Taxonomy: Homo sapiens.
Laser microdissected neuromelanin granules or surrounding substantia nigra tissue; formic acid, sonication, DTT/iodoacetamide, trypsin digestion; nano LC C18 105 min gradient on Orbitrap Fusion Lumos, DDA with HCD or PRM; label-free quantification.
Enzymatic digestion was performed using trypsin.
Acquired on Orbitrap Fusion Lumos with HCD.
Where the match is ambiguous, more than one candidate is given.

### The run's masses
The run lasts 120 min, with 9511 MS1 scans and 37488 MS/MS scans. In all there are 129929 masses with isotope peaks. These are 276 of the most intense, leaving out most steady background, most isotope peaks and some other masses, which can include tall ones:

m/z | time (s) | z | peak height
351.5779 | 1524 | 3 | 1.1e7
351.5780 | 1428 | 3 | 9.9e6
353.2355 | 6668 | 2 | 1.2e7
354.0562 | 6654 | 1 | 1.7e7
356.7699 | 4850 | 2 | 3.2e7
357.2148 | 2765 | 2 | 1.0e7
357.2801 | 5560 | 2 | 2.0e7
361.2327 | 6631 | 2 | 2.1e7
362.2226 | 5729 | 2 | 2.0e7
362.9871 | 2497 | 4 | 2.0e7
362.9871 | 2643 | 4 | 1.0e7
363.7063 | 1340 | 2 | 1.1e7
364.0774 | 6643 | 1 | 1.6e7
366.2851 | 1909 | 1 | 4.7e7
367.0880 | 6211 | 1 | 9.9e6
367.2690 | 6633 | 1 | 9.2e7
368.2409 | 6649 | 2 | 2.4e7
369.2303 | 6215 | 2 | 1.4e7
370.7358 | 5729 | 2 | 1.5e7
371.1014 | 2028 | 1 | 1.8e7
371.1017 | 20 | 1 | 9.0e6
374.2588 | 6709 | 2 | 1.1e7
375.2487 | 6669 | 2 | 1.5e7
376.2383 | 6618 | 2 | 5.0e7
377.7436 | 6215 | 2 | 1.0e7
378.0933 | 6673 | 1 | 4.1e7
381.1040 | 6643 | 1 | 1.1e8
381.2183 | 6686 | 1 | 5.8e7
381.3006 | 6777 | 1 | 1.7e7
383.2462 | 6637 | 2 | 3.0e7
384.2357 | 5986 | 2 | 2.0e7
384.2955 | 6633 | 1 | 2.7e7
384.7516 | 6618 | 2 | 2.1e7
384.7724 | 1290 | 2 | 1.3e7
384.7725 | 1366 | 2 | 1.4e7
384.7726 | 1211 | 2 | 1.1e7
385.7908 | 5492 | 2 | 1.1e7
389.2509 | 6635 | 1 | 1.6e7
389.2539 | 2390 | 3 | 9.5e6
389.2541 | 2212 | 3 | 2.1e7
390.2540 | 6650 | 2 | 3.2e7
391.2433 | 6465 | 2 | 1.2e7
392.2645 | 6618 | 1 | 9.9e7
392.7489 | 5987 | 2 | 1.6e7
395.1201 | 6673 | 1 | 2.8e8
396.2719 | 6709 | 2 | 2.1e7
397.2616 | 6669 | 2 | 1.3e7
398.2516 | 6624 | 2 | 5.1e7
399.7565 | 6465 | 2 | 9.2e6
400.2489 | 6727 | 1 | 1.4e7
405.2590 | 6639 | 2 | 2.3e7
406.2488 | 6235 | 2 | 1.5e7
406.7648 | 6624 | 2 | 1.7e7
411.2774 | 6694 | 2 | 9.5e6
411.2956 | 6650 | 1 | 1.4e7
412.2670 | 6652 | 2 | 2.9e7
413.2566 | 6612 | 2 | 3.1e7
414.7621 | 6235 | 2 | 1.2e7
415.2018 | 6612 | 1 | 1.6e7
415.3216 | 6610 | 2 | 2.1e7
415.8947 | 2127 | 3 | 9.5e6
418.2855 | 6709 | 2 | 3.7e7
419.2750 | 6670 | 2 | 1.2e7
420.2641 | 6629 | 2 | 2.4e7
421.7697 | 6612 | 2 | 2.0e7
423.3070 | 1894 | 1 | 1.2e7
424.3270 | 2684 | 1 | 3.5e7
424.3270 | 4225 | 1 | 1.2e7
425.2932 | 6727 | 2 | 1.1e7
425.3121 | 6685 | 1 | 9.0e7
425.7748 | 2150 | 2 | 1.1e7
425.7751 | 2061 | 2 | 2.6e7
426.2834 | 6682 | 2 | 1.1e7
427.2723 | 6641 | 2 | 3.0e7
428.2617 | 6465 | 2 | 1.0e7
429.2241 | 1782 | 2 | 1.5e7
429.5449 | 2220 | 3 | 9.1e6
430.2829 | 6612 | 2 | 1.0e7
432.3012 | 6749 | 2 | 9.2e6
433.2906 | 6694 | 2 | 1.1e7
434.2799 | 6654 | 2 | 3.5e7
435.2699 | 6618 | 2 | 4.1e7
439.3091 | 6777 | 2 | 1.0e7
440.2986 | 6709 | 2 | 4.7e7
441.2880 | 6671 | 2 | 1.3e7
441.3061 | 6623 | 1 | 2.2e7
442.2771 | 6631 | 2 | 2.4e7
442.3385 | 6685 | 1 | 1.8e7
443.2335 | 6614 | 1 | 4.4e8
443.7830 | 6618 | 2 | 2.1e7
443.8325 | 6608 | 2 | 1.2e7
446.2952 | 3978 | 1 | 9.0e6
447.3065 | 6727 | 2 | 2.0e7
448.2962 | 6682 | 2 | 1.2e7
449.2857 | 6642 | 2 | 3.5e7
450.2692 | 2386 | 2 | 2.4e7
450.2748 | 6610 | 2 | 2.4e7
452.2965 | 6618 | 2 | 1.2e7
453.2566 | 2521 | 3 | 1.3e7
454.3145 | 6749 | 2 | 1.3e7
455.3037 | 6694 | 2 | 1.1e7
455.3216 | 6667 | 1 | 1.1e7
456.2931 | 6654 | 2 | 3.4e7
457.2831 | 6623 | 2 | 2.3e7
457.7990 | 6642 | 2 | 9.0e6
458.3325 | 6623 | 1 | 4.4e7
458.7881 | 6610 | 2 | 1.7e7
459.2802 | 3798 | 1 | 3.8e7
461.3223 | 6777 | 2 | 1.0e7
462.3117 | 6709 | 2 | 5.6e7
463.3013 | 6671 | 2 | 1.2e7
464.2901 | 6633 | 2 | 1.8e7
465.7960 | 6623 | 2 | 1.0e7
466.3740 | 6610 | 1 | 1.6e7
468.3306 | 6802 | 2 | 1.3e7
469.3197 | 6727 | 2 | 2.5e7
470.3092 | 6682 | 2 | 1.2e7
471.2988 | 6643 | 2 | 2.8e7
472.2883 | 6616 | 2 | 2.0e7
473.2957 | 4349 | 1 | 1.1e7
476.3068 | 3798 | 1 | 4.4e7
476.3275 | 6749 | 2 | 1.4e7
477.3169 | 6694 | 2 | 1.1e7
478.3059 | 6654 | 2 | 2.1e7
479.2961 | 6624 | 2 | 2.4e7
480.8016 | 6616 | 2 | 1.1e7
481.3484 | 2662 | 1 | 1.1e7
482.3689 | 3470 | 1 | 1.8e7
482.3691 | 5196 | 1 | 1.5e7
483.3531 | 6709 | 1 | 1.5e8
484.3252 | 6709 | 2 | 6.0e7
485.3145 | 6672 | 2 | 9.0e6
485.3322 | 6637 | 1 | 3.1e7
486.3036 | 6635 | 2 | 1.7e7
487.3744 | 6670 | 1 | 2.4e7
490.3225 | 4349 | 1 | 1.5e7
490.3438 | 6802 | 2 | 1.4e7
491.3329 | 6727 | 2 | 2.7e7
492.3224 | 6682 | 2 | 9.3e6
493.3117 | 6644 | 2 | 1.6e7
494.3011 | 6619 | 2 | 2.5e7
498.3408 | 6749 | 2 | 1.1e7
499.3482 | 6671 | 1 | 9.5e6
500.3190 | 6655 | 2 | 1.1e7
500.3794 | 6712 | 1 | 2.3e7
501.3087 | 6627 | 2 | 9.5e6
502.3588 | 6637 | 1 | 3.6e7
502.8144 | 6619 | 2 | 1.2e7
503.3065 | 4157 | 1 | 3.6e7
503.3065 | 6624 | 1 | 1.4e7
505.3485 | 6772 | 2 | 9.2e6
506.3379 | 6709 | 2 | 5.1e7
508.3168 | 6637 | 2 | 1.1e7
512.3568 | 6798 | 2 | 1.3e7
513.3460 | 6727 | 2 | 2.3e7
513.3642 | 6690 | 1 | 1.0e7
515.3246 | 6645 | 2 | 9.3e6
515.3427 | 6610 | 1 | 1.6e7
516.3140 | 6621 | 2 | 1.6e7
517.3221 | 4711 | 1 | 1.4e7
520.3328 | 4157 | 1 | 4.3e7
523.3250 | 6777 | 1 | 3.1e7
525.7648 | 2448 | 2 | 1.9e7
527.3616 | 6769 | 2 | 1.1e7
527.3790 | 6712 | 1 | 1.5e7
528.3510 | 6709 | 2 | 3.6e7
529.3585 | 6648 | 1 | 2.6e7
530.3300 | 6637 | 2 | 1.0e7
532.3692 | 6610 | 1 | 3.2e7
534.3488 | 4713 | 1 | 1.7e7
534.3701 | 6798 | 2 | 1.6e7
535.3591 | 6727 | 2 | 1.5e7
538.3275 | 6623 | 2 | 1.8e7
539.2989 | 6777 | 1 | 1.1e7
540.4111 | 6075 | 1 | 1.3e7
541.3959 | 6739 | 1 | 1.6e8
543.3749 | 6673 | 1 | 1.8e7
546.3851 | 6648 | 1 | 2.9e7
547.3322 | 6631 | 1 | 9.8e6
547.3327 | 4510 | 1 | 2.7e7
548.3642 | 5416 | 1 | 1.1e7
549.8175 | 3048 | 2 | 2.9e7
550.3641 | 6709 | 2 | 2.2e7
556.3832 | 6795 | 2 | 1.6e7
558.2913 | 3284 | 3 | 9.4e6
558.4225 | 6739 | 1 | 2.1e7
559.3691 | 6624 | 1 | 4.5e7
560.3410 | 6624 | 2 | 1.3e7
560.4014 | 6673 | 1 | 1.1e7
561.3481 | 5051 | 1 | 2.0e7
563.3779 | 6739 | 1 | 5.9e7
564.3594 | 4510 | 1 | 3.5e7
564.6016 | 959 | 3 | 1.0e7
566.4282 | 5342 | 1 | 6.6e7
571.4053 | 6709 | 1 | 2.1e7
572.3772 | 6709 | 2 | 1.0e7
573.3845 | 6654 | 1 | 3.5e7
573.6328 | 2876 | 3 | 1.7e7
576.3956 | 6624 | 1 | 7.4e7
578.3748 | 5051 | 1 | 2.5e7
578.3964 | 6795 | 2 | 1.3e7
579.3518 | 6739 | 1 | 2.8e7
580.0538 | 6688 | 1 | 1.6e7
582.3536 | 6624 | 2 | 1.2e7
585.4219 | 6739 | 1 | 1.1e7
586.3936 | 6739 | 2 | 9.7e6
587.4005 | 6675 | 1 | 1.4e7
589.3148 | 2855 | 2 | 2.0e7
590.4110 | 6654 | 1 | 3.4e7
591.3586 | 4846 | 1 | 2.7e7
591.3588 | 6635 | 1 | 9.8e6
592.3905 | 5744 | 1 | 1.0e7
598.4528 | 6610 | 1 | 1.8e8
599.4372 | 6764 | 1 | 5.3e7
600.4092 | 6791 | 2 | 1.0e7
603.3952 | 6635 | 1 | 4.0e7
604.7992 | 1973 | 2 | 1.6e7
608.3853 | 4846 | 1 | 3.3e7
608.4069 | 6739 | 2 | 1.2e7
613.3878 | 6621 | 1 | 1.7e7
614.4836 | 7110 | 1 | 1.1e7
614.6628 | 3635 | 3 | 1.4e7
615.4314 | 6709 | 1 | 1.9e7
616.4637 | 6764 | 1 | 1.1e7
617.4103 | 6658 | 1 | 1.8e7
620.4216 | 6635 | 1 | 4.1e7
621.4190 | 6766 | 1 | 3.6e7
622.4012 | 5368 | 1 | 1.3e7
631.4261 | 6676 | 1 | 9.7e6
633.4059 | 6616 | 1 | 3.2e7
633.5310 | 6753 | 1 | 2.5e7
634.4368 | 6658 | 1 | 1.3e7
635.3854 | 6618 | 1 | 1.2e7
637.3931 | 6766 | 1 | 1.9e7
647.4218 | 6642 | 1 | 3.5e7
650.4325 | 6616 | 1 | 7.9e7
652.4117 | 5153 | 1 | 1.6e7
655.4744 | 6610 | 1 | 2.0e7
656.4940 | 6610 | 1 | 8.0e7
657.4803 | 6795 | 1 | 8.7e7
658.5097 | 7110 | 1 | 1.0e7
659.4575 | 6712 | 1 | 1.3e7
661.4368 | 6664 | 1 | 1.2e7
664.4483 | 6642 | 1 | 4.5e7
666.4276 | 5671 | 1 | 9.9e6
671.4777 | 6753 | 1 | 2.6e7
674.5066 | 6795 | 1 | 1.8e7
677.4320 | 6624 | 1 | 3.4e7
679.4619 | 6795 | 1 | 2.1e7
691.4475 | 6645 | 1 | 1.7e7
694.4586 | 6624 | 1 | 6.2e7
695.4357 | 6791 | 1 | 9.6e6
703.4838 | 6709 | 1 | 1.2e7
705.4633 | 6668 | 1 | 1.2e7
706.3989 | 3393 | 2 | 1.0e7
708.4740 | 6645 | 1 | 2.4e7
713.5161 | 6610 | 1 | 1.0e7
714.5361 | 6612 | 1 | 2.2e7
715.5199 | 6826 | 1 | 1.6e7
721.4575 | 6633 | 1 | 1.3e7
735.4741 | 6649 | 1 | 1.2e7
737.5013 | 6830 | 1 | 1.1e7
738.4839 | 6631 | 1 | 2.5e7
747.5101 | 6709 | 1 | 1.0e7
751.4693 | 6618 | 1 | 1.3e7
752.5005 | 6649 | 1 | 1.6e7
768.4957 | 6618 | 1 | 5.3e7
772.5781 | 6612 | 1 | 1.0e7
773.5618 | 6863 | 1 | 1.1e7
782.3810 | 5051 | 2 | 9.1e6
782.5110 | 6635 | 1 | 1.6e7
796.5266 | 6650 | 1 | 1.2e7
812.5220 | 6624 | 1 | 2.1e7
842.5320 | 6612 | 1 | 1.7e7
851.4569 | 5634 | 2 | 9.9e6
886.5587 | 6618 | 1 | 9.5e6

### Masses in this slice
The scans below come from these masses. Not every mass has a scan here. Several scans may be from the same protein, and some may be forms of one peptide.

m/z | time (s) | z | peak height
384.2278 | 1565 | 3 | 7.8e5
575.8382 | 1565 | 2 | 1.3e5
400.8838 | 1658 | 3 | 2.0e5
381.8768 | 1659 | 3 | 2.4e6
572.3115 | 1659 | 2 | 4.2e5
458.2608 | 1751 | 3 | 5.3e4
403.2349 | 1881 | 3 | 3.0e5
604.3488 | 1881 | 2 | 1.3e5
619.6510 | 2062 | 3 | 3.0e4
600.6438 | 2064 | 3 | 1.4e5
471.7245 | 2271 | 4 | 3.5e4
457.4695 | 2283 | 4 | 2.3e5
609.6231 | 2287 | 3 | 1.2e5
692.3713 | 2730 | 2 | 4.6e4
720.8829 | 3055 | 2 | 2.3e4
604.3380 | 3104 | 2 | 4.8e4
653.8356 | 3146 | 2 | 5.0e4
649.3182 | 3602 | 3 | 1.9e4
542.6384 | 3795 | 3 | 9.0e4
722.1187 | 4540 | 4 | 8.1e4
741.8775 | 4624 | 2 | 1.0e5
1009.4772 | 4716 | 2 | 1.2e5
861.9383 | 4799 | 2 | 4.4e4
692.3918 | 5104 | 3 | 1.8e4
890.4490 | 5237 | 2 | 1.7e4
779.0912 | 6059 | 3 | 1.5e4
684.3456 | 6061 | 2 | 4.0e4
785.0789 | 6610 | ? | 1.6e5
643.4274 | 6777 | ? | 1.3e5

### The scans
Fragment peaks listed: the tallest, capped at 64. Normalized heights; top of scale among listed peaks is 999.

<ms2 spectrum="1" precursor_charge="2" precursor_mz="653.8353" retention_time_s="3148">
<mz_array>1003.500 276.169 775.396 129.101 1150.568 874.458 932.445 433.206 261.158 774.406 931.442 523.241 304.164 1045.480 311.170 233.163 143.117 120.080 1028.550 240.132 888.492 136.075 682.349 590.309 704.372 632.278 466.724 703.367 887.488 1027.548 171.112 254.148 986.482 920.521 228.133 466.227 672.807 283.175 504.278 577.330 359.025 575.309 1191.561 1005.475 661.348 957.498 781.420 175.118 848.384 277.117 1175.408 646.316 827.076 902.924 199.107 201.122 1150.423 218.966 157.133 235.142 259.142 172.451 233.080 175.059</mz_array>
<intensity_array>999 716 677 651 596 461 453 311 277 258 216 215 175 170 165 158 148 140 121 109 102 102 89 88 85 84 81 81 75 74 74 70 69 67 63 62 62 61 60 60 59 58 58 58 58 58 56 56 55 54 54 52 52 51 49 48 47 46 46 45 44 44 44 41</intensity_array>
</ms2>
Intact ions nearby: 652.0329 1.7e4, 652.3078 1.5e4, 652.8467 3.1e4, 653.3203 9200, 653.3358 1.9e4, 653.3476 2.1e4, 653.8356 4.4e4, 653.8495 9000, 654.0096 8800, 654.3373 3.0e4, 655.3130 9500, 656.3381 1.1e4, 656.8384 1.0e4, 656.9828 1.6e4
Candidate peptides:
1. (+57.02)-VFEVNASNLEK - leaning
Labelled peaks: y(5) = 590.309; y(6) = 661.348; y(7) = 775.396; y(8) = 874.458; y(9) = 1003.500; y(10) = 1150.568; b(2) = 304.164; b(3) = 433.206; b(5) = 646.316; y(9)-NH3 = 986.482; a(1) = 129.101; a(2) = 276.169; NL internal = 228.133; FE internal = 277.117; imm. F = 120.080

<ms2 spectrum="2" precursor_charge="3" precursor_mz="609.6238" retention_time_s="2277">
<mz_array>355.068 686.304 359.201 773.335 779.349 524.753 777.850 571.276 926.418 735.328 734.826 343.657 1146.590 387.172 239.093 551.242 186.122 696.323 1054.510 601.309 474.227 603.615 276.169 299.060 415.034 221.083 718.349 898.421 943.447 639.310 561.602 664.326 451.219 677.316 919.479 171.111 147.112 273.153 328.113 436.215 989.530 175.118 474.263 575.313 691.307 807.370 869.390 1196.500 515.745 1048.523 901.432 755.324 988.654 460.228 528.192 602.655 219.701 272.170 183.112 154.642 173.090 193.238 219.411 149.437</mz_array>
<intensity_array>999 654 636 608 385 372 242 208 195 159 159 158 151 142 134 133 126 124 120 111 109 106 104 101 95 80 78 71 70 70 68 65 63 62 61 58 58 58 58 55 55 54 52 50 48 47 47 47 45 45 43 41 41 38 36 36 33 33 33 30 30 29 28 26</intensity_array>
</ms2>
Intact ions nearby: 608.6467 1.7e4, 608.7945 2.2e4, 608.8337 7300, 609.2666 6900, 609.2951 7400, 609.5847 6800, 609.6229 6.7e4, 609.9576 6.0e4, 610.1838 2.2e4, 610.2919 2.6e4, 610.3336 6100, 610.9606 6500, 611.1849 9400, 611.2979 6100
Candidate peptides:
1. SGKYDLDFKSPDDPSR - confident
Labelled peaks: y(1) = 175.118; y(3) = 359.201; y(4) = 474.227; y(6) = 686.304; y(6)²⁺ = 343.657; y(7) = 773.335; y(7)²⁺ = 387.172; y(8) = 901.432; y(8)²⁺ = 451.219; y(9)²⁺ = 524.753; y(12)²⁺ = 696.323; y(13)²⁺ = 777.850; y(14)³⁺ = 561.602; b(3) = 273.153; b(4) = 436.215; b(5) = 551.242; b(6) = 664.326; b(7) = 779.349; b(8) = 926.418; b(9) = 1054.510; b(10)²⁺ = 571.276; b(12)²⁺ = 677.316; b(13)²⁺ = 734.826; y(7)-H2O = 755.324; y(9)-H2O²⁺ = 515.745; a(8) = 898.421; precursor-H2O³⁺ = 603.615; GK internal = 186.122; FK internal = 276.169; PDD internal = 328.113; b(13)²⁺ iso1 = 735.328

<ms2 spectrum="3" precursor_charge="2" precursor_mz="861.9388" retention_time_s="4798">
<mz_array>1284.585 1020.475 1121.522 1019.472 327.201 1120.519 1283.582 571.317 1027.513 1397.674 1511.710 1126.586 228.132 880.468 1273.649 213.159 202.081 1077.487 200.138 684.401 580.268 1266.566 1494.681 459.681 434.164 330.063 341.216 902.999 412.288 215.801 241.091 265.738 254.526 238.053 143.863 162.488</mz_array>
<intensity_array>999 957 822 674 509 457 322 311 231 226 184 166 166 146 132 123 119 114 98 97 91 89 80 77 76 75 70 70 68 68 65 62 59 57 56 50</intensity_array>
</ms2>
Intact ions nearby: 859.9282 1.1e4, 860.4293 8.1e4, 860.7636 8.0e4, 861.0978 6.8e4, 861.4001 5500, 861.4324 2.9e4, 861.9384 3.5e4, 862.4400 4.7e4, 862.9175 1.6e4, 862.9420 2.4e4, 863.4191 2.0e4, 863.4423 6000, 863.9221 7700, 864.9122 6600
Candidate peptides:
1. VLNLYTPVNEFEER - fairly confident
Labelled peaks: y(4) = 580.268; y(8) = 1019.472; y(9) = 1120.519; y(10) = 1283.582; b(2) = 213.159; b(3) = 327.201; y(10)-NH3 = 1266.566; b(11)-NH3 = 1273.649; LNL internal = 341.216

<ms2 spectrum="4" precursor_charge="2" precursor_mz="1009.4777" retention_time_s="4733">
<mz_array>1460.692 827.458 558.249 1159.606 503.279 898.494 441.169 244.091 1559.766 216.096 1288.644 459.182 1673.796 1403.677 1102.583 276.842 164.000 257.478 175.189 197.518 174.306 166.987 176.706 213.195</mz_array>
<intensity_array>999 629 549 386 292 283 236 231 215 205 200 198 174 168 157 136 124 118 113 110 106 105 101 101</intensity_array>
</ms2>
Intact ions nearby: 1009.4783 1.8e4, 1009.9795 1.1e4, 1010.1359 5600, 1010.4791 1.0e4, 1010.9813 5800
Candidate peptides:
1. (+57.02)-DATNVGDEGGFAPNILENK - leaning
Labelled peaks: y(4) = 503.279; y(7) = 827.458; y(8) = 898.494; y(10) = 1102.583; y(11) = 1159.606; y(12) = 1288.644; y(13) = 1403.677; y(14) = 1460.692; y(15) = 1559.766; y(16) = 1673.796; b(2) = 244.091; b(4) = 459.182; b(5) = 558.249; b(4)-H2O = 441.169; a(2) = 216.096

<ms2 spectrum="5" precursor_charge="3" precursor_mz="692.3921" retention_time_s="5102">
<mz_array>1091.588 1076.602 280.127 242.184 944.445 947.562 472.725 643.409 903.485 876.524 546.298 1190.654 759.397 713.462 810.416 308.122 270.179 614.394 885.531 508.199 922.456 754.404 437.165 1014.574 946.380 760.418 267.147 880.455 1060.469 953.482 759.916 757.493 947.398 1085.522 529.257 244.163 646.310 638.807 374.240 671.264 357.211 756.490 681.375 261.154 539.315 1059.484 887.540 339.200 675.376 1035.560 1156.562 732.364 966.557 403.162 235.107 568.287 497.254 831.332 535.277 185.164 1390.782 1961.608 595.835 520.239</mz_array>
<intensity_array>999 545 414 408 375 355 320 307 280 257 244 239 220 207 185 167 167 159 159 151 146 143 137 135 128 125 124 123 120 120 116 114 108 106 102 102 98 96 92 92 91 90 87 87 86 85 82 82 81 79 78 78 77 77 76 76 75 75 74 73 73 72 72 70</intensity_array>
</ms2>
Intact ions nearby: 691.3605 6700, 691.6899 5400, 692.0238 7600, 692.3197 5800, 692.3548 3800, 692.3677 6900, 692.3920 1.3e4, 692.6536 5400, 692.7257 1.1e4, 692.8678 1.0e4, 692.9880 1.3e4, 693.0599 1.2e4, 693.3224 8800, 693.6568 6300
Candidate peptides:
1. K(+27.99)ISSIQSIVPALEIANAHR - fairly confident
Labelled peaks: y(4) = 497.254; y(5) = 568.287; y(6) = 681.375; y(7) = 810.416; y(10) = 1091.588; y(10)²⁺ = 546.298; y(11) = 1190.654; y(11)²⁺ = 595.835; y(13) = 1390.782; y(14)²⁺ = 759.916; y(17)²⁺ = 903.485; b(2) = 270.179; b(3) = 357.211; b(3)-H2O = 339.200; b(5)-H2O = 539.315; b(7)-H2O = 754.404; b(9)-H2O = 966.557; a(2) = 242.184; y(14)²⁺ iso1 = 760.418

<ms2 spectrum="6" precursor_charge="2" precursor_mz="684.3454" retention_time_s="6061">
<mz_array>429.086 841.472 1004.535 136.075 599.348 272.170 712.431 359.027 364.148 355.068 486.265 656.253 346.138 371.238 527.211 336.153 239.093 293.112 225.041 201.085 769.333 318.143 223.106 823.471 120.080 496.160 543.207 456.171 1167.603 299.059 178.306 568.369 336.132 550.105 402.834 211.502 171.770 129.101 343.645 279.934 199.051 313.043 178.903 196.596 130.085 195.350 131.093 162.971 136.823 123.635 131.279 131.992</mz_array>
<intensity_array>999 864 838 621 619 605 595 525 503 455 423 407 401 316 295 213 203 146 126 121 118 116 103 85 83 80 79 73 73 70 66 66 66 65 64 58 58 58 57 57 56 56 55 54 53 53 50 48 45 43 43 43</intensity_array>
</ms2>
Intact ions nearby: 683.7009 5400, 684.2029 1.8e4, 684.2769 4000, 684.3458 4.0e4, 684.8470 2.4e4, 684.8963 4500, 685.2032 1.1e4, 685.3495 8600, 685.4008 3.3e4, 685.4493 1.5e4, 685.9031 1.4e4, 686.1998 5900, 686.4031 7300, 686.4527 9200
Candidate peptides:
1. (+42.01)-ASYYEILDVPR - confident
Labelled peaks: y(2) = 272.170; y(3) = 371.238; y(4) = 486.265; y(5) = 599.348; y(6) = 712.431; y(7) = 841.472; y(8) = 1004.535; y(9) = 1167.603; b(2) = 201.085; b(3) = 364.148; b(4) = 527.211; b(5) = 656.253; b(6) = 769.333; b(3)-H2O = 346.138; a(3) = 336.153; YE internal = 293.112; YYE internal = 456.171; SYYE internal = 543.207; imm. Y = 136.075

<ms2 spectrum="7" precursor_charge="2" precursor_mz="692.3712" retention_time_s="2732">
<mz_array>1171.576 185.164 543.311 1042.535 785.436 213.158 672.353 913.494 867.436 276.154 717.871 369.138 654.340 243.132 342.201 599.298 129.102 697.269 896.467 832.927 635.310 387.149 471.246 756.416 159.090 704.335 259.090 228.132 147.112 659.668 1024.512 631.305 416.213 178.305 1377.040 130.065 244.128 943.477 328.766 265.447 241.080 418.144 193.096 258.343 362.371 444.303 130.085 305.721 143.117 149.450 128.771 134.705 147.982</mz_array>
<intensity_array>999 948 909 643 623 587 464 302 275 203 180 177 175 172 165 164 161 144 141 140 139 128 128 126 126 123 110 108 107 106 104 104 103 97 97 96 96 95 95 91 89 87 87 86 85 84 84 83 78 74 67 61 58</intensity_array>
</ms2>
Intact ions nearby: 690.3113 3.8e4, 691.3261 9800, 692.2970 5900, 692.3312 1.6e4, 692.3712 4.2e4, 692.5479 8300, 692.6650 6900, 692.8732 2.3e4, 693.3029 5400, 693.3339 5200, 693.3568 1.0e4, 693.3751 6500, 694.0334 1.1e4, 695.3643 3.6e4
Candidate peptides:
1. VIEEQLEPAVEK - confident
Labelled peaks: y(1) = 147.112; y(2) = 276.154; y(5) = 543.311; y(6) = 672.353; y(7) = 785.436; y(8) = 913.494; y(9) = 1042.535; y(10) = 1171.576; b(2) = 213.158; b(3) = 342.201; b(4) = 471.246; b(5) = 599.298; y(1)-H2O = 129.102; y(1)-NH3 = 130.085; y(6)-H2O = 654.340; y(8)-NH3 = 896.467; a(2) = 185.164; EE-H2O internal = 241.080; IE internal = 243.132; EE internal = 259.090; EEQ-H2O internal = 369.138; EEQ internal = 387.149

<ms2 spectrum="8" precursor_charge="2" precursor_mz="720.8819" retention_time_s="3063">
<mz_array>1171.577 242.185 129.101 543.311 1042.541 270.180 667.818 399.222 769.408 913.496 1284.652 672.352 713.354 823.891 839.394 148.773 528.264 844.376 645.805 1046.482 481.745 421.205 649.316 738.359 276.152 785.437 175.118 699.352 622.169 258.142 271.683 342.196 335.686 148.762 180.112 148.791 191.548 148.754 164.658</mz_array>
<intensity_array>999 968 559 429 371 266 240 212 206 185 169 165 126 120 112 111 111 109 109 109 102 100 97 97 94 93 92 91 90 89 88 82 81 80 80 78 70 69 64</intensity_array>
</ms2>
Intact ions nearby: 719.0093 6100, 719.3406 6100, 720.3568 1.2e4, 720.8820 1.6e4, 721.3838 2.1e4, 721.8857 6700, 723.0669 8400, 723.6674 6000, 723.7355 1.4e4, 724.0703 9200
Compared with scan 7, the neutral mass is about 57.02 Da heavier. Recurring here: that scan's y(2), y(5), y(6), y(7), y(8), y(9) and y(10). Moved by the same mass: that scan's b(2) to 270.180, b(3) to 399.222, b(4) to 528.264.
Candidate peptides:
1. (+57.02)-VIEEQLEPAVEK - fairly confident
Labelled peaks: y(2) = 276.152; y(5) = 543.311; y(6) = 672.352; y(7) = 785.437; y(8) = 913.496; y(9) = 1042.541; y(10) = 1171.577; y(11) = 1284.652; b(2) = 270.180; b(3) = 399.222; b(4) = 528.264; b(6) = 769.408; y(2)-H2O = 258.142; a(1) = 129.101; a(2) = 242.185

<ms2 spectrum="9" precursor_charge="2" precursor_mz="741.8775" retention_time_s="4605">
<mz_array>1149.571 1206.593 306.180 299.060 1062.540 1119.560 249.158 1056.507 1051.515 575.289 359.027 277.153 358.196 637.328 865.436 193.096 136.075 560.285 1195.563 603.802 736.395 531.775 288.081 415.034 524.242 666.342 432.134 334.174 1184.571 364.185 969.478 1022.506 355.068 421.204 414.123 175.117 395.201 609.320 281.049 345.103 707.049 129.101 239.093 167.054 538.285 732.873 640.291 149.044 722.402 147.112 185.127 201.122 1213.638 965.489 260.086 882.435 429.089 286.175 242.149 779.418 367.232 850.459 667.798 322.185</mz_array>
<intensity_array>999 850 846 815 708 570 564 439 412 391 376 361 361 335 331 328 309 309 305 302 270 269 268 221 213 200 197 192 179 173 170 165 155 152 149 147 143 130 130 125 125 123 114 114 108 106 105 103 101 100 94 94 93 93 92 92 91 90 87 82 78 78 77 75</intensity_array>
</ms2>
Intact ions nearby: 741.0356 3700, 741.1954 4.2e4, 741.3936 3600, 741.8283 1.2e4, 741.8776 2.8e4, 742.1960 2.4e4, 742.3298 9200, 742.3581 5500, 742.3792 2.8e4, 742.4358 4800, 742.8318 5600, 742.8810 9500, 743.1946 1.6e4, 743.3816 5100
Candidate peptides:
1. (+57.02)-YISPDQLADLYK - tentative
2. YISPD(+57.02)QLADLYK - doubtful
The site of the modification is ambiguous.
Labelled peaks (top candidate): y(1) = 147.112; y(4) = 538.285; y(5) = 609.320; y(6) = 722.402; y(7) = 850.459; y(8) = 965.489; y(9) = 1062.540; y(9)²⁺ = 531.775; y(10) = 1149.571; y(10)²⁺ = 575.289; b(2) = 334.174; b(3) = 421.204; y(1)-H2O = 129.101; a(1) = 193.096; a(2) = 306.180; precursor-H2O²⁺ = 732.873; PDQLAD internal = 640.291; imm. Y = 136.075

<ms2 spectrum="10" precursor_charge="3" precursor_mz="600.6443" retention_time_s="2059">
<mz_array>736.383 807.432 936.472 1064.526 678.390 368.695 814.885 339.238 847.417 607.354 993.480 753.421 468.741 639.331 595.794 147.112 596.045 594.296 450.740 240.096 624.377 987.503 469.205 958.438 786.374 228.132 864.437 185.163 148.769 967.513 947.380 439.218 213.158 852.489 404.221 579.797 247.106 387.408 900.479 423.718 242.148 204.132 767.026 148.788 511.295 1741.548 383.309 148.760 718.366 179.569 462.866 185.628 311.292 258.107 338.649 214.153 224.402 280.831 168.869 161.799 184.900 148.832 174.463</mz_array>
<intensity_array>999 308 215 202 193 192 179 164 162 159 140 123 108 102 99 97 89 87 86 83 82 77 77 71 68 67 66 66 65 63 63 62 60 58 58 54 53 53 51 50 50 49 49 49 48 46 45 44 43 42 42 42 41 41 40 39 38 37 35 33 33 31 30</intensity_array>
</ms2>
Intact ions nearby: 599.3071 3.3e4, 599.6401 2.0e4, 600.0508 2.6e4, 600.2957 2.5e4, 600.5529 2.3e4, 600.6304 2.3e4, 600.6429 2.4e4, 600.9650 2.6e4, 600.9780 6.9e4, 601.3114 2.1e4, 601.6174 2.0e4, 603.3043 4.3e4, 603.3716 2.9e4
Candidate peptides:
1. KPLPGNAEEQPSLYEK - confident
Labelled peaks: y(1) = 147.112; y(3) = 439.218; y(5) = 639.331; y(6) = 736.383; y(6)²⁺ = 368.695; y(7) = 864.437; y(8) = 993.480; b(3) = 339.238; b(6) = 607.354; b(7) = 678.390; b(8) = 807.432; b(8)²⁺ = 404.221; b(9) = 936.472; b(9)²⁺ = 468.741; b(10) = 1064.526; y(6)-H2O = 718.366; y(7)-NH3 = 847.417; y(7)-H2O²⁺ = 423.718; EQ-H2O internal = 240.096; EQ internal = 258.107; PGNAE internal = 469.205

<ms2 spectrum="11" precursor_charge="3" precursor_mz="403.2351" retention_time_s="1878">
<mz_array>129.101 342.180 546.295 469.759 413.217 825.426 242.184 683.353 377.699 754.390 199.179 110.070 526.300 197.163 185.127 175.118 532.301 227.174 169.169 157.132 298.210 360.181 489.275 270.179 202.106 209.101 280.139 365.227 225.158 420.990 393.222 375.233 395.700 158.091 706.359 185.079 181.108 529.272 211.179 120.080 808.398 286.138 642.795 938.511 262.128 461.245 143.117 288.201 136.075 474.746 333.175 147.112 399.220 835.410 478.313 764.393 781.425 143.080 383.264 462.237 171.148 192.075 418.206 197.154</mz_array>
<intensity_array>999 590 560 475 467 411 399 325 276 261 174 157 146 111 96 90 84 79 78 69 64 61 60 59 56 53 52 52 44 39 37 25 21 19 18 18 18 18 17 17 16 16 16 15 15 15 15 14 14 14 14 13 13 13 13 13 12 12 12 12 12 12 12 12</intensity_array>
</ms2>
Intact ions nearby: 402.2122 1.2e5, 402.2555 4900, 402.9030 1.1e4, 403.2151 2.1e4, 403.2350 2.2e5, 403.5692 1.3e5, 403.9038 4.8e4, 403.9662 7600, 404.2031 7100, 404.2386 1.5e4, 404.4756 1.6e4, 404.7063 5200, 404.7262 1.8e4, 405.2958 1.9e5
Candidate peptides:
1. (+57.02)-VLIAAHGNSLR - fairly confident
Labelled peaks: y(1) = 175.118; y(2) = 288.201; y(3) = 375.233; y(4) = 489.275; y(5) = 546.295; y(6) = 683.353; y(6)²⁺ = 342.180; y(7) = 754.390; y(7)²⁺ = 377.699; y(8) = 825.426; y(8)²⁺ = 413.217; y(9) = 938.511; y(9)²⁺ = 469.759; y(10)²⁺ = 526.300; b(2) = 270.179; b(3) = 383.264; y(1)-NH3 = 158.091; y(5)-NH3 = 529.272; y(6)-H2O²⁺ = 333.175; y(8)-NH3 = 808.398; y(9)-NH3²⁺ = 461.245; a(1) = 129.101; a(2) = 242.184; AA internal = 143.080; IA-CO internal = 157.132; AH-CO internal = 181.108; IA internal = 185.127; LI-CO internal = 199.179; AH internal = 209.101; LI internal = 227.174; AAH internal = 280.139; LIA internal = 298.210; IAAH internal = 393.222; imm. H = 110.070

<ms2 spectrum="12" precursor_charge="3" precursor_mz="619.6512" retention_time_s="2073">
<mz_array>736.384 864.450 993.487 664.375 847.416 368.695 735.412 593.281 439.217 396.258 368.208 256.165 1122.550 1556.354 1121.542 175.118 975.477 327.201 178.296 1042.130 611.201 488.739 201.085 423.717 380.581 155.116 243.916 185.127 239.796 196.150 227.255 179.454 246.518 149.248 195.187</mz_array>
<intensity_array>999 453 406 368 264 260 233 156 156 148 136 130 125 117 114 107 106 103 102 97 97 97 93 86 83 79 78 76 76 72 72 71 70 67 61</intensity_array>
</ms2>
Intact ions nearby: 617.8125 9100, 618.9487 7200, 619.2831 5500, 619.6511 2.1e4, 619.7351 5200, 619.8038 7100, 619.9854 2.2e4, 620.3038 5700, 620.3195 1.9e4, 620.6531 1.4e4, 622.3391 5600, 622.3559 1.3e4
Candidate peptides:
1. (+57.02)-KPLPGNAEEQPSLYEK - doubtful
Labelled peaks: y(3) = 439.217; y(6) = 736.384; y(6)²⁺ = 368.695; b(3) = 396.258; b(6) = 664.375; b(7) = 735.412; b(7)²⁺ = 368.208; b(8) = 864.450; b(9) = 993.487; b(10) = 1121.542; y(7)-H2O²⁺ = 423.717; b(8)-NH3 = 847.416; b(9)-H2O = 975.477; b(9)-NH3²⁺ = 488.739; AE internal = 201.085; b(10) iso1 = 1122.550

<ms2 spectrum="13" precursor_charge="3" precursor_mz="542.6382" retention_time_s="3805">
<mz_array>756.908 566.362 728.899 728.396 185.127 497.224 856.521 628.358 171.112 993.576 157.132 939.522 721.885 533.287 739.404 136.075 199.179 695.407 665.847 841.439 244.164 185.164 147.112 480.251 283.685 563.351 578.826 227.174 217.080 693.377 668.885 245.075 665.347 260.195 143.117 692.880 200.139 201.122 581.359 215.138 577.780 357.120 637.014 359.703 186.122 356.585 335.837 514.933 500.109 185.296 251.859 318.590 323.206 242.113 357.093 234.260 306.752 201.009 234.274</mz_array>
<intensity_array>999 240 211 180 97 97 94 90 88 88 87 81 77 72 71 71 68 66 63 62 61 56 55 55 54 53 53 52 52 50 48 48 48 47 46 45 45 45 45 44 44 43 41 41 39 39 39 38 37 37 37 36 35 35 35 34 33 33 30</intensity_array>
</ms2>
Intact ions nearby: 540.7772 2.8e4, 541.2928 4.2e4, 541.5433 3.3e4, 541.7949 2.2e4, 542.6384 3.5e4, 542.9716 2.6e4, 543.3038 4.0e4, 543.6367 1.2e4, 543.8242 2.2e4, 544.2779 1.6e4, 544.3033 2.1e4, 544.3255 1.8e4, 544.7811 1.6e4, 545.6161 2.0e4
Candidate peptides:
1. IGAEVYHNLK(+27.99)NVIK - leaning
2. IGAEVYHNLKNVIK(+27.99) - doubtful
The site of the modification is ambiguous.
Labelled peaks (top candidate): y(1) = 147.112; y(2) = 260.195; y(7) = 856.521; y(8) = 993.576; y(9)²⁺ = 578.826; y(10)²⁺ = 628.358; y(11)²⁺ = 692.880; y(12)²⁺ = 728.396; y(13)²⁺ = 756.908; b(2) = 171.112; a(2) = 143.117; imm. Y = 136.075; y(11)²⁺ iso1 = 693.377; y(12)²⁺ iso1 = 728.899

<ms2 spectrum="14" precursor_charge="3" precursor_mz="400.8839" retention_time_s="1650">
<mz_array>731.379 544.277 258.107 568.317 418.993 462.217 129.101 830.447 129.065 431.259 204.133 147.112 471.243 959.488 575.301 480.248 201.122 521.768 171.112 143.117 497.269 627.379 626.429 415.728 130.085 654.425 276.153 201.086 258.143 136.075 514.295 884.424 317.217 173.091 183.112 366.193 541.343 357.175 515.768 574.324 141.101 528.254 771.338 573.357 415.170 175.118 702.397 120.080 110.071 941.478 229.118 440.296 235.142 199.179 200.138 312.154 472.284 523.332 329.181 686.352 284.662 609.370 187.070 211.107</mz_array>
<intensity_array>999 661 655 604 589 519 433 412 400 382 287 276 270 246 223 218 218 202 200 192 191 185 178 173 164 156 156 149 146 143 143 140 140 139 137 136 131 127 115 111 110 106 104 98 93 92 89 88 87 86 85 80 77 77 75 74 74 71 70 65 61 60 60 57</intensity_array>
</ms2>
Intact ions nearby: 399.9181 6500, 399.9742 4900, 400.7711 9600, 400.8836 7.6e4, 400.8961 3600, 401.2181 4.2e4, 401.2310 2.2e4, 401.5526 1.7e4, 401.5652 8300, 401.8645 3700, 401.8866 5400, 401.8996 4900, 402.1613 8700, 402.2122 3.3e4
Candidate peptides: no peptide assigned

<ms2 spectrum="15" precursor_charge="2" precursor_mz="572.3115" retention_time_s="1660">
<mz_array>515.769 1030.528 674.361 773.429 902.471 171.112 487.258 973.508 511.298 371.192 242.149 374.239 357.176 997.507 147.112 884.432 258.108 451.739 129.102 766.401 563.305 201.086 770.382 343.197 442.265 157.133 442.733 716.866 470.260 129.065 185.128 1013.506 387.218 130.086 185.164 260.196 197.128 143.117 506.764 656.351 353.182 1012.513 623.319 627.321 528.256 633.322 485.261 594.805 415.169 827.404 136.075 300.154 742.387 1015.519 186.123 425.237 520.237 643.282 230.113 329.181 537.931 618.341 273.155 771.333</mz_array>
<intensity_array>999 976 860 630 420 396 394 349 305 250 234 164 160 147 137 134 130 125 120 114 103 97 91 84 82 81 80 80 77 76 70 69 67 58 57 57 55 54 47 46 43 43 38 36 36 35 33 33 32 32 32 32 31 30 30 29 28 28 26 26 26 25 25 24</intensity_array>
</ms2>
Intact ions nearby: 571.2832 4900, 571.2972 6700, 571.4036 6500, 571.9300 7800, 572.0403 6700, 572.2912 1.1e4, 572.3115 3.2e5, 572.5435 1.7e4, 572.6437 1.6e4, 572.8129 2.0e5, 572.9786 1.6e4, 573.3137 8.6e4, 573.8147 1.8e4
Candidate peptides:
1. IGAEVYHNLK - confident
Labelled peaks: y(1) = 147.112; y(2) = 260.196; y(3) = 374.239; y(4) = 511.298; y(5) = 674.361; y(6) = 773.429; y(6)²⁺ = 387.218; y(7) = 902.471; y(7)²⁺ = 451.739; y(8) = 973.508; y(8)²⁺ = 487.258; y(9) = 1030.528; y(9)²⁺ = 515.769; b(2) = 171.112; b(3) = 242.149; b(4) = 371.192; b(5) = 470.260; b(6) = 633.322; b(7) = 770.382; b(8) = 884.432; b(9) = 997.507; y(1)-H2O = 129.102; y(1)-NH3 = 130.086; y(7)-H2O²⁺ = 442.733; y(9)-H2O = 1012.513; y(9)-NH3 = 1013.506; y(9)-H2O²⁺ = 506.764; b(4)-H2O = 353.182; a(2) = 143.117; a(4) = 343.197; a(5) = 442.265; a(7) = 742.387; precursor-H2O²⁺ = 563.305; GA internal = 129.065; AE internal = 201.086; GAE internal = 258.108; AEV internal = 300.154; GAEV internal = 357.176; YHN internal = 415.169; YHNL internal = 528.256; imm. Y = 136.075

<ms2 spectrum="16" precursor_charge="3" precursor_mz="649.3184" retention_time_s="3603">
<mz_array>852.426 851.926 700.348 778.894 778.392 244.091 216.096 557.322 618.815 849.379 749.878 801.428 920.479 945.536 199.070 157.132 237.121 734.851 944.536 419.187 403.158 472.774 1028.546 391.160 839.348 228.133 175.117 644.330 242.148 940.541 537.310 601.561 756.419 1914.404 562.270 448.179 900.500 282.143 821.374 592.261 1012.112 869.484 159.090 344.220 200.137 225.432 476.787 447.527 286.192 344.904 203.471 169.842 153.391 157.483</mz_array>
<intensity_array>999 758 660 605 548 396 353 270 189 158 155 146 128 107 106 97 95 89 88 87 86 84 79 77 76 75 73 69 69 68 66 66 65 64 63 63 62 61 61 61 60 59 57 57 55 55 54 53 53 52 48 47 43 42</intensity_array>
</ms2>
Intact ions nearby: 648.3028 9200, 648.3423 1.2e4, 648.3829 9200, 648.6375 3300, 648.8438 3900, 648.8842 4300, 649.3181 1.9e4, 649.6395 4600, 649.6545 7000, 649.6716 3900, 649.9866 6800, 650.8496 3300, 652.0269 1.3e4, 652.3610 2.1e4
Candidate peptides:
1. (+57.02)-GEFGVYLVSDGSSRPYR - doubtful
2. GE(+57.02)FGVYLVSDGSSRPYR - doubtful
The site of the modification is ambiguous.
Labelled peaks (top candidate): y(1) = 175.117; y(10)²⁺ = 562.270; y(11)²⁺ = 618.815; y(12)²⁺ = 700.348; y(13)²⁺ = 749.878; y(14)²⁺ = 778.392; y(15)²⁺ = 851.926; b(2) = 244.091; b(3) = 391.160; b(4) = 448.179; a(2) = 216.096; y(14)²⁺ iso1 = 778.894; y(15)²⁺ iso1 = 852.426

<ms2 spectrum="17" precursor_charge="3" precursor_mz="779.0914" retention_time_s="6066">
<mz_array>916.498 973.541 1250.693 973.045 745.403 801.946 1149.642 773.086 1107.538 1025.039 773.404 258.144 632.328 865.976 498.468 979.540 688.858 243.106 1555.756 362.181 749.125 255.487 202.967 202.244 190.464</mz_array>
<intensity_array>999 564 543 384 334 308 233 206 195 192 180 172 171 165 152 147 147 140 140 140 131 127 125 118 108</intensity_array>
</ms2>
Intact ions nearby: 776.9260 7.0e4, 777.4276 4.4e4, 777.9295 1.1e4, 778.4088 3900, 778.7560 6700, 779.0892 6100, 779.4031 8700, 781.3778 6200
Candidate peptides: not identified

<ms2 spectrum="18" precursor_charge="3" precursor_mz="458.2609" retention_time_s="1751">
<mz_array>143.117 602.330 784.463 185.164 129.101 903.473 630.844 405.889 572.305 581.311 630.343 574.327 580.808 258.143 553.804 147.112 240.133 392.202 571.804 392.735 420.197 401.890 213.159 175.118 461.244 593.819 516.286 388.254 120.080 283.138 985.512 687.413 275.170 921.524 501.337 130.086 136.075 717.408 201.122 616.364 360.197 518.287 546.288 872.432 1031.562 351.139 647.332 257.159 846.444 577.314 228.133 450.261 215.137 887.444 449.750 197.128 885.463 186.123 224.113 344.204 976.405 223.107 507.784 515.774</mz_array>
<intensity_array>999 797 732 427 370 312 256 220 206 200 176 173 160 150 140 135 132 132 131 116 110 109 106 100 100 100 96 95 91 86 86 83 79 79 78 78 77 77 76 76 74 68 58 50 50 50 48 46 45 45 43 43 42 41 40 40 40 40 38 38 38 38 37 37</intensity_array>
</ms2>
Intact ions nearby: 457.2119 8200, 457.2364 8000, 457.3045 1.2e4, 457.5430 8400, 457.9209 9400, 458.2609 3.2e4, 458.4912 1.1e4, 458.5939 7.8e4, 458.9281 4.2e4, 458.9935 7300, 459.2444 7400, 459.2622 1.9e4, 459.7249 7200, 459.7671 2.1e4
Candidate peptides:
1. LVEKGETDLIQK - confident
Labelled peaks: y(1) = 147.112; y(2) = 275.170; y(3) = 388.254; y(4) = 501.337; y(5) = 616.364; y(6) = 717.408; y(7) = 846.444; y(8) = 903.473; y(9) = 1031.562; y(9)²⁺ = 516.286; y(10)²⁺ = 580.808; y(11)²⁺ = 630.343; b(2) = 213.159; b(8) = 872.432; b(9) = 985.512; y(1)-H2O = 129.101; y(1)-NH3 = 130.086; y(2)-H2O = 257.159; y(2)-NH3 = 258.143; y(8)-H2O = 885.463; y(10)-H2O²⁺ = 571.804; a(2) = 185.164; y(10)²⁺ iso1 = 581.311; y(11)²⁺ iso1 = 630.844

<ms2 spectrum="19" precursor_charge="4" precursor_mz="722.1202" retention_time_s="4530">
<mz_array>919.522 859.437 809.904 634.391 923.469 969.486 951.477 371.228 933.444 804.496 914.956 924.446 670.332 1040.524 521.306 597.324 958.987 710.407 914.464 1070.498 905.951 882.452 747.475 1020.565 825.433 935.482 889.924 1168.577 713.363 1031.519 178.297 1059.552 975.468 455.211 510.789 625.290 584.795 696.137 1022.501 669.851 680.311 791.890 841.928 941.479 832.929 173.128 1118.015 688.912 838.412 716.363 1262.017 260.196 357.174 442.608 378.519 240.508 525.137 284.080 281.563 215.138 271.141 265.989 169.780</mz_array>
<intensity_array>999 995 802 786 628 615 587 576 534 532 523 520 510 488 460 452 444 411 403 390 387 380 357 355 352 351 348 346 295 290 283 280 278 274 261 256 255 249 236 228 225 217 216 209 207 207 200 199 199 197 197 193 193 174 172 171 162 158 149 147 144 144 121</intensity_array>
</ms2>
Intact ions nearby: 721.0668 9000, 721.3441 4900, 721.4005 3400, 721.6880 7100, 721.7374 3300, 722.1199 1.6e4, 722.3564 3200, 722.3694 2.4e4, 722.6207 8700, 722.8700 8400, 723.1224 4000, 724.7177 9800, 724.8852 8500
Candidate peptides: no confident match

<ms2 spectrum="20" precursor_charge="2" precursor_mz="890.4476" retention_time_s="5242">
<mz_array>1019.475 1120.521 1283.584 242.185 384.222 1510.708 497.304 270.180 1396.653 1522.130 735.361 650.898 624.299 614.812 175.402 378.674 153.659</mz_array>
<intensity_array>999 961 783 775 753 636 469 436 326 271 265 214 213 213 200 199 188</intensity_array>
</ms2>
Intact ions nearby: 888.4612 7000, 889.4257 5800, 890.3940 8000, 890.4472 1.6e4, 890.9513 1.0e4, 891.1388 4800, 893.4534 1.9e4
Candidate peptides:
1. (+57.02)-VLNLYTPVNEFEER - doubtful
Labelled peaks: y(8) = 1019.475; y(9) = 1120.521; y(10) = 1283.584; y(11) = 1396.653; y(12) = 1510.708; b(2) = 270.180; b(3) = 384.222; b(4) = 497.304; a(2) = 242.185

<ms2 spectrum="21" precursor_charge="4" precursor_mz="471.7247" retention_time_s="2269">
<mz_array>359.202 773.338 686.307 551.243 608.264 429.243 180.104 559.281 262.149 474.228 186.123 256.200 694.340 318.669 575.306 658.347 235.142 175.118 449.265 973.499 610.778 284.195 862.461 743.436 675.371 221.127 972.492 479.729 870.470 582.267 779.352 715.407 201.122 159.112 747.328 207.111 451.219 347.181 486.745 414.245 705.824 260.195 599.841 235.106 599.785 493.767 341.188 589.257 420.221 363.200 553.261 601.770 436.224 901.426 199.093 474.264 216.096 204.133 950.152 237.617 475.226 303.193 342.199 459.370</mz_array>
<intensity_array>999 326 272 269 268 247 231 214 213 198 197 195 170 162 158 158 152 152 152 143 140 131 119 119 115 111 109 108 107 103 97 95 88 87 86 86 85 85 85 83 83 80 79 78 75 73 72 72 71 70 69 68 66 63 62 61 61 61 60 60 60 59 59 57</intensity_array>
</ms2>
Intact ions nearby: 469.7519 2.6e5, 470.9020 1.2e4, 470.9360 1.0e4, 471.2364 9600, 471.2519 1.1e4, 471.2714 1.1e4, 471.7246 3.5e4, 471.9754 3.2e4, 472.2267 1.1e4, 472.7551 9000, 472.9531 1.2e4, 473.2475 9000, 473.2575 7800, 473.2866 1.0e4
Candidate peptides:
1. (+57.02)-SGKYDLDFKSPDDPSR - tentative
2. SGKYDLDFK(+57.02)SPDDPSR - doubtful
The site of the modification is ambiguous.
Labelled peaks (top candidate): y(1) = 175.118; y(2) = 262.149; y(3) = 359.202; y(3)²⁺ = 180.104; y(4) = 474.228; y(4)²⁺ = 237.617; y(5) = 589.257; y(6) = 686.307; y(7) = 773.338; y(8) = 901.426; y(8)²⁺ = 451.219; y(10)²⁺ = 582.267; b(5) = 608.264; b(10)²⁺ = 599.785; b(12)²⁺ = 705.824; y(3)-H2O = 341.188; b(4)-H2O = 475.226; FKS internal = 363.200

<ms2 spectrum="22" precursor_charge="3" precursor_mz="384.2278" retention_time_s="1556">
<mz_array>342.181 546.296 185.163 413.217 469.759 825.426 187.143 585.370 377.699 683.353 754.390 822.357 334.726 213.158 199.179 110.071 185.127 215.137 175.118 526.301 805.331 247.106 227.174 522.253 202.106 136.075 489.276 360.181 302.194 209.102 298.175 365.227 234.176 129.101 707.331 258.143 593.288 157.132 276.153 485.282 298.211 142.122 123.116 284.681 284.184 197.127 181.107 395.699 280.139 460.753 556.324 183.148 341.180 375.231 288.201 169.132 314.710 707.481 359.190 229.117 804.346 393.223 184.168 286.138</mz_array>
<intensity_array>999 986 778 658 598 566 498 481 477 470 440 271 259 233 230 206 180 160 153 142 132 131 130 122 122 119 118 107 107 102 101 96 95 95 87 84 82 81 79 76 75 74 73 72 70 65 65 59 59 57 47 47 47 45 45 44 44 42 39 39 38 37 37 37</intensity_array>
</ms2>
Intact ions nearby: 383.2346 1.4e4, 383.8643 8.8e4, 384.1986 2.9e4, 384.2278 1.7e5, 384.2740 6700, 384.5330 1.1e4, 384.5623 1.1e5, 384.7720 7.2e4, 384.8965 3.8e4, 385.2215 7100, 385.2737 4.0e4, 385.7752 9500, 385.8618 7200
Against scan 11, the neutral mass is about 57.02 Da lighter. Shared peaks include scan 11's y(6), y(6)²⁺, y(7), y(7)²⁺, y(8), y(8)²⁺, y(9)²⁺ and y(10)²⁺. Moved by the same mass: scan 11's b(2) to 213.158.
Candidate peptides:
1. VLIAAHGNSLR - confident
Labelled peaks: y(1) = 175.118; y(2) = 288.201; y(3) = 375.231; y(4) = 489.276; y(5) = 546.296; y(6) = 683.353; y(6)²⁺ = 342.181; y(7) = 754.390; y(7)²⁺ = 377.699; y(8) = 825.426; y(8)²⁺ = 413.217; y(9)²⁺ = 469.759; y(10)²⁺ = 526.301; b(2) = 213.158; y(9)-H2O²⁺ = 460.753; a(2) = 185.163; IA-CO internal = 157.132; AH-CO internal = 181.107; IA internal = 185.127; LI-CO internal = 199.179; AH internal = 209.102; LI internal = 227.174; AAH internal = 280.139; LIA internal = 298.211; IAAH internal = 393.223; imm. H = 110.071

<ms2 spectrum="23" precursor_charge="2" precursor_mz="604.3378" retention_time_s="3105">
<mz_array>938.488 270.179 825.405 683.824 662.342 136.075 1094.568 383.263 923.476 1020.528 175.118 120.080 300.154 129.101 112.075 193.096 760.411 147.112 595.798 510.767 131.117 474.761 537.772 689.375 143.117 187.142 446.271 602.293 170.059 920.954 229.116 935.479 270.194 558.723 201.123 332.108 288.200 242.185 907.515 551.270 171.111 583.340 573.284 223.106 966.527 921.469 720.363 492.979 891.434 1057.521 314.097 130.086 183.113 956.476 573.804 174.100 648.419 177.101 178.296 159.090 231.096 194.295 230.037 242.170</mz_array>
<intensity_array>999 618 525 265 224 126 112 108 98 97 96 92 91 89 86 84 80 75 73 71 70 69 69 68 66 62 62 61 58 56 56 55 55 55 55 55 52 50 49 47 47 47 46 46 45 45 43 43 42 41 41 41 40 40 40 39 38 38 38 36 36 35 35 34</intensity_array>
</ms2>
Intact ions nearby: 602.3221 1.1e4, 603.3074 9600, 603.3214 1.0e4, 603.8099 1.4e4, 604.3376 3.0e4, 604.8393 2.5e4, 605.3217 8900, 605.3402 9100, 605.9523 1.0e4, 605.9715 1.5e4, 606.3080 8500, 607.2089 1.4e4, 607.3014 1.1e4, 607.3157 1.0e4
Candidate peptides:
1. IK(+27.99)LYSESLAR - fairly confident
Labelled peaks: y(1) = 175.118; y(4) = 446.271; y(6) = 662.342; y(7) = 825.405; y(8) = 938.488; y(9) = 1094.568; b(2) = 270.179; b(3) = 383.263; y(8)-NH3 = 921.469; a(2) = 242.185; SL-H2O internal = 183.113; SL internal = 201.123; imm. Y = 136.075

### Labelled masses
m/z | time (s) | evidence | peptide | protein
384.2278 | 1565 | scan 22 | VLIAAHGNSLR | PGAM1 (or a close relative)
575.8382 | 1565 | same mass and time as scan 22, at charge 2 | VLIAAHGNSLR | PGAM1 (or a close relative)
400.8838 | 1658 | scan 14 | unknown | -
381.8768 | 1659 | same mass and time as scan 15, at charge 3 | IGAEVYHNLK | ENO1
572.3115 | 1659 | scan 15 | IGAEVYHNLK | ENO1
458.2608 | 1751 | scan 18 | LVEKGETDLIQK | LRPPRC
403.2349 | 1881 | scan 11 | (+57.02)-VLIAAHGNSLR | PGAM1 (or a close relative)
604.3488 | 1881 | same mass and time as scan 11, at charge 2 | (+57.02)-VLIAAHGNSLR | PGAM1 (or a close relative)
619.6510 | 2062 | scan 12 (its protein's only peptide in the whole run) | (+57.02)-KPLPGNAEEQPSLYEK (only a guess) | TMEM35A, if the peptide is right (rests on one peptide)
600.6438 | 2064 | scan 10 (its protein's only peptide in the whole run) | KPLPGNAEEQPSLYEK | TMEM35A (rests on one peptide)
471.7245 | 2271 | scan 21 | (+57.02)-SGKYDLDFKSPDDPSR (only a guess) | ENO1, if the peptide is right
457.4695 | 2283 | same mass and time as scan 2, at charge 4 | SGKYDLDFKSPDDPSR | ENO1
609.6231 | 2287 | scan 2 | SGKYDLDFKSPDDPSR | ENO1
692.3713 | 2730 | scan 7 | VIEEQLEPAVEK | LRPPRC
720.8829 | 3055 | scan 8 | (+57.02)-VIEEQLEPAVEK | LRPPRC
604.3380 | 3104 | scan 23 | IK(+27.99)LYSESLAR | GDI1 (or a close relative)
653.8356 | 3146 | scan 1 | (+57.02)-VFEVNASNLEK (uncertain) | LARS1, if the peptide is right
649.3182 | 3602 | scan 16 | (+57.02)-GEFGVYLVSDGSSRPYR (only a guess) | NDUFS2, if the peptide is right
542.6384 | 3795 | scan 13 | IGAEVYHNLK(+27.99)NVIK (site uncertain) | ENO1
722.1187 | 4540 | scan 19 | unknown | -
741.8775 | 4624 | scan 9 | (+57.02)-YISPDQLADLYK (only a guess) | ENO1, if the peptide is right
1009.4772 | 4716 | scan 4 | (+57.02)-DATNVGDEGGFAPNILENK (uncertain) | ENO1, if the peptide is right
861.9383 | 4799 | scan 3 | VLNLYTPVNEFEER | MYO5A
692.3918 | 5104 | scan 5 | K(+27.99)ISSIQSIVPALEIANAHR | HSPD1
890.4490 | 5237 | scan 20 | (+57.02)-VLNLYTPVNEFEER (only a guess) | MYO5A, if the peptide is right
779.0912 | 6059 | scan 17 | unknown | -
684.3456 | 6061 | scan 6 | (+42.01)-ASYYEILDVPR | DNAJB2
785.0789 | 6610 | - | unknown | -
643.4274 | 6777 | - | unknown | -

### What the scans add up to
- Scans 2, 13 and 15: 3 peptides of Alpha-enolase (ENO1, P06733). These scans cover residues 184-197 and 254-269 of its 434 residues. Scans 4, 9 and 21 may belong here too.
- Scans 7, 8 and 18: 2 peptides of Leucine-rich PPR motif-containing protein, mitochondrial (LRPPRC, P42704). These scans cover residues 865-876 and 1225-1236 of its 1394 residues.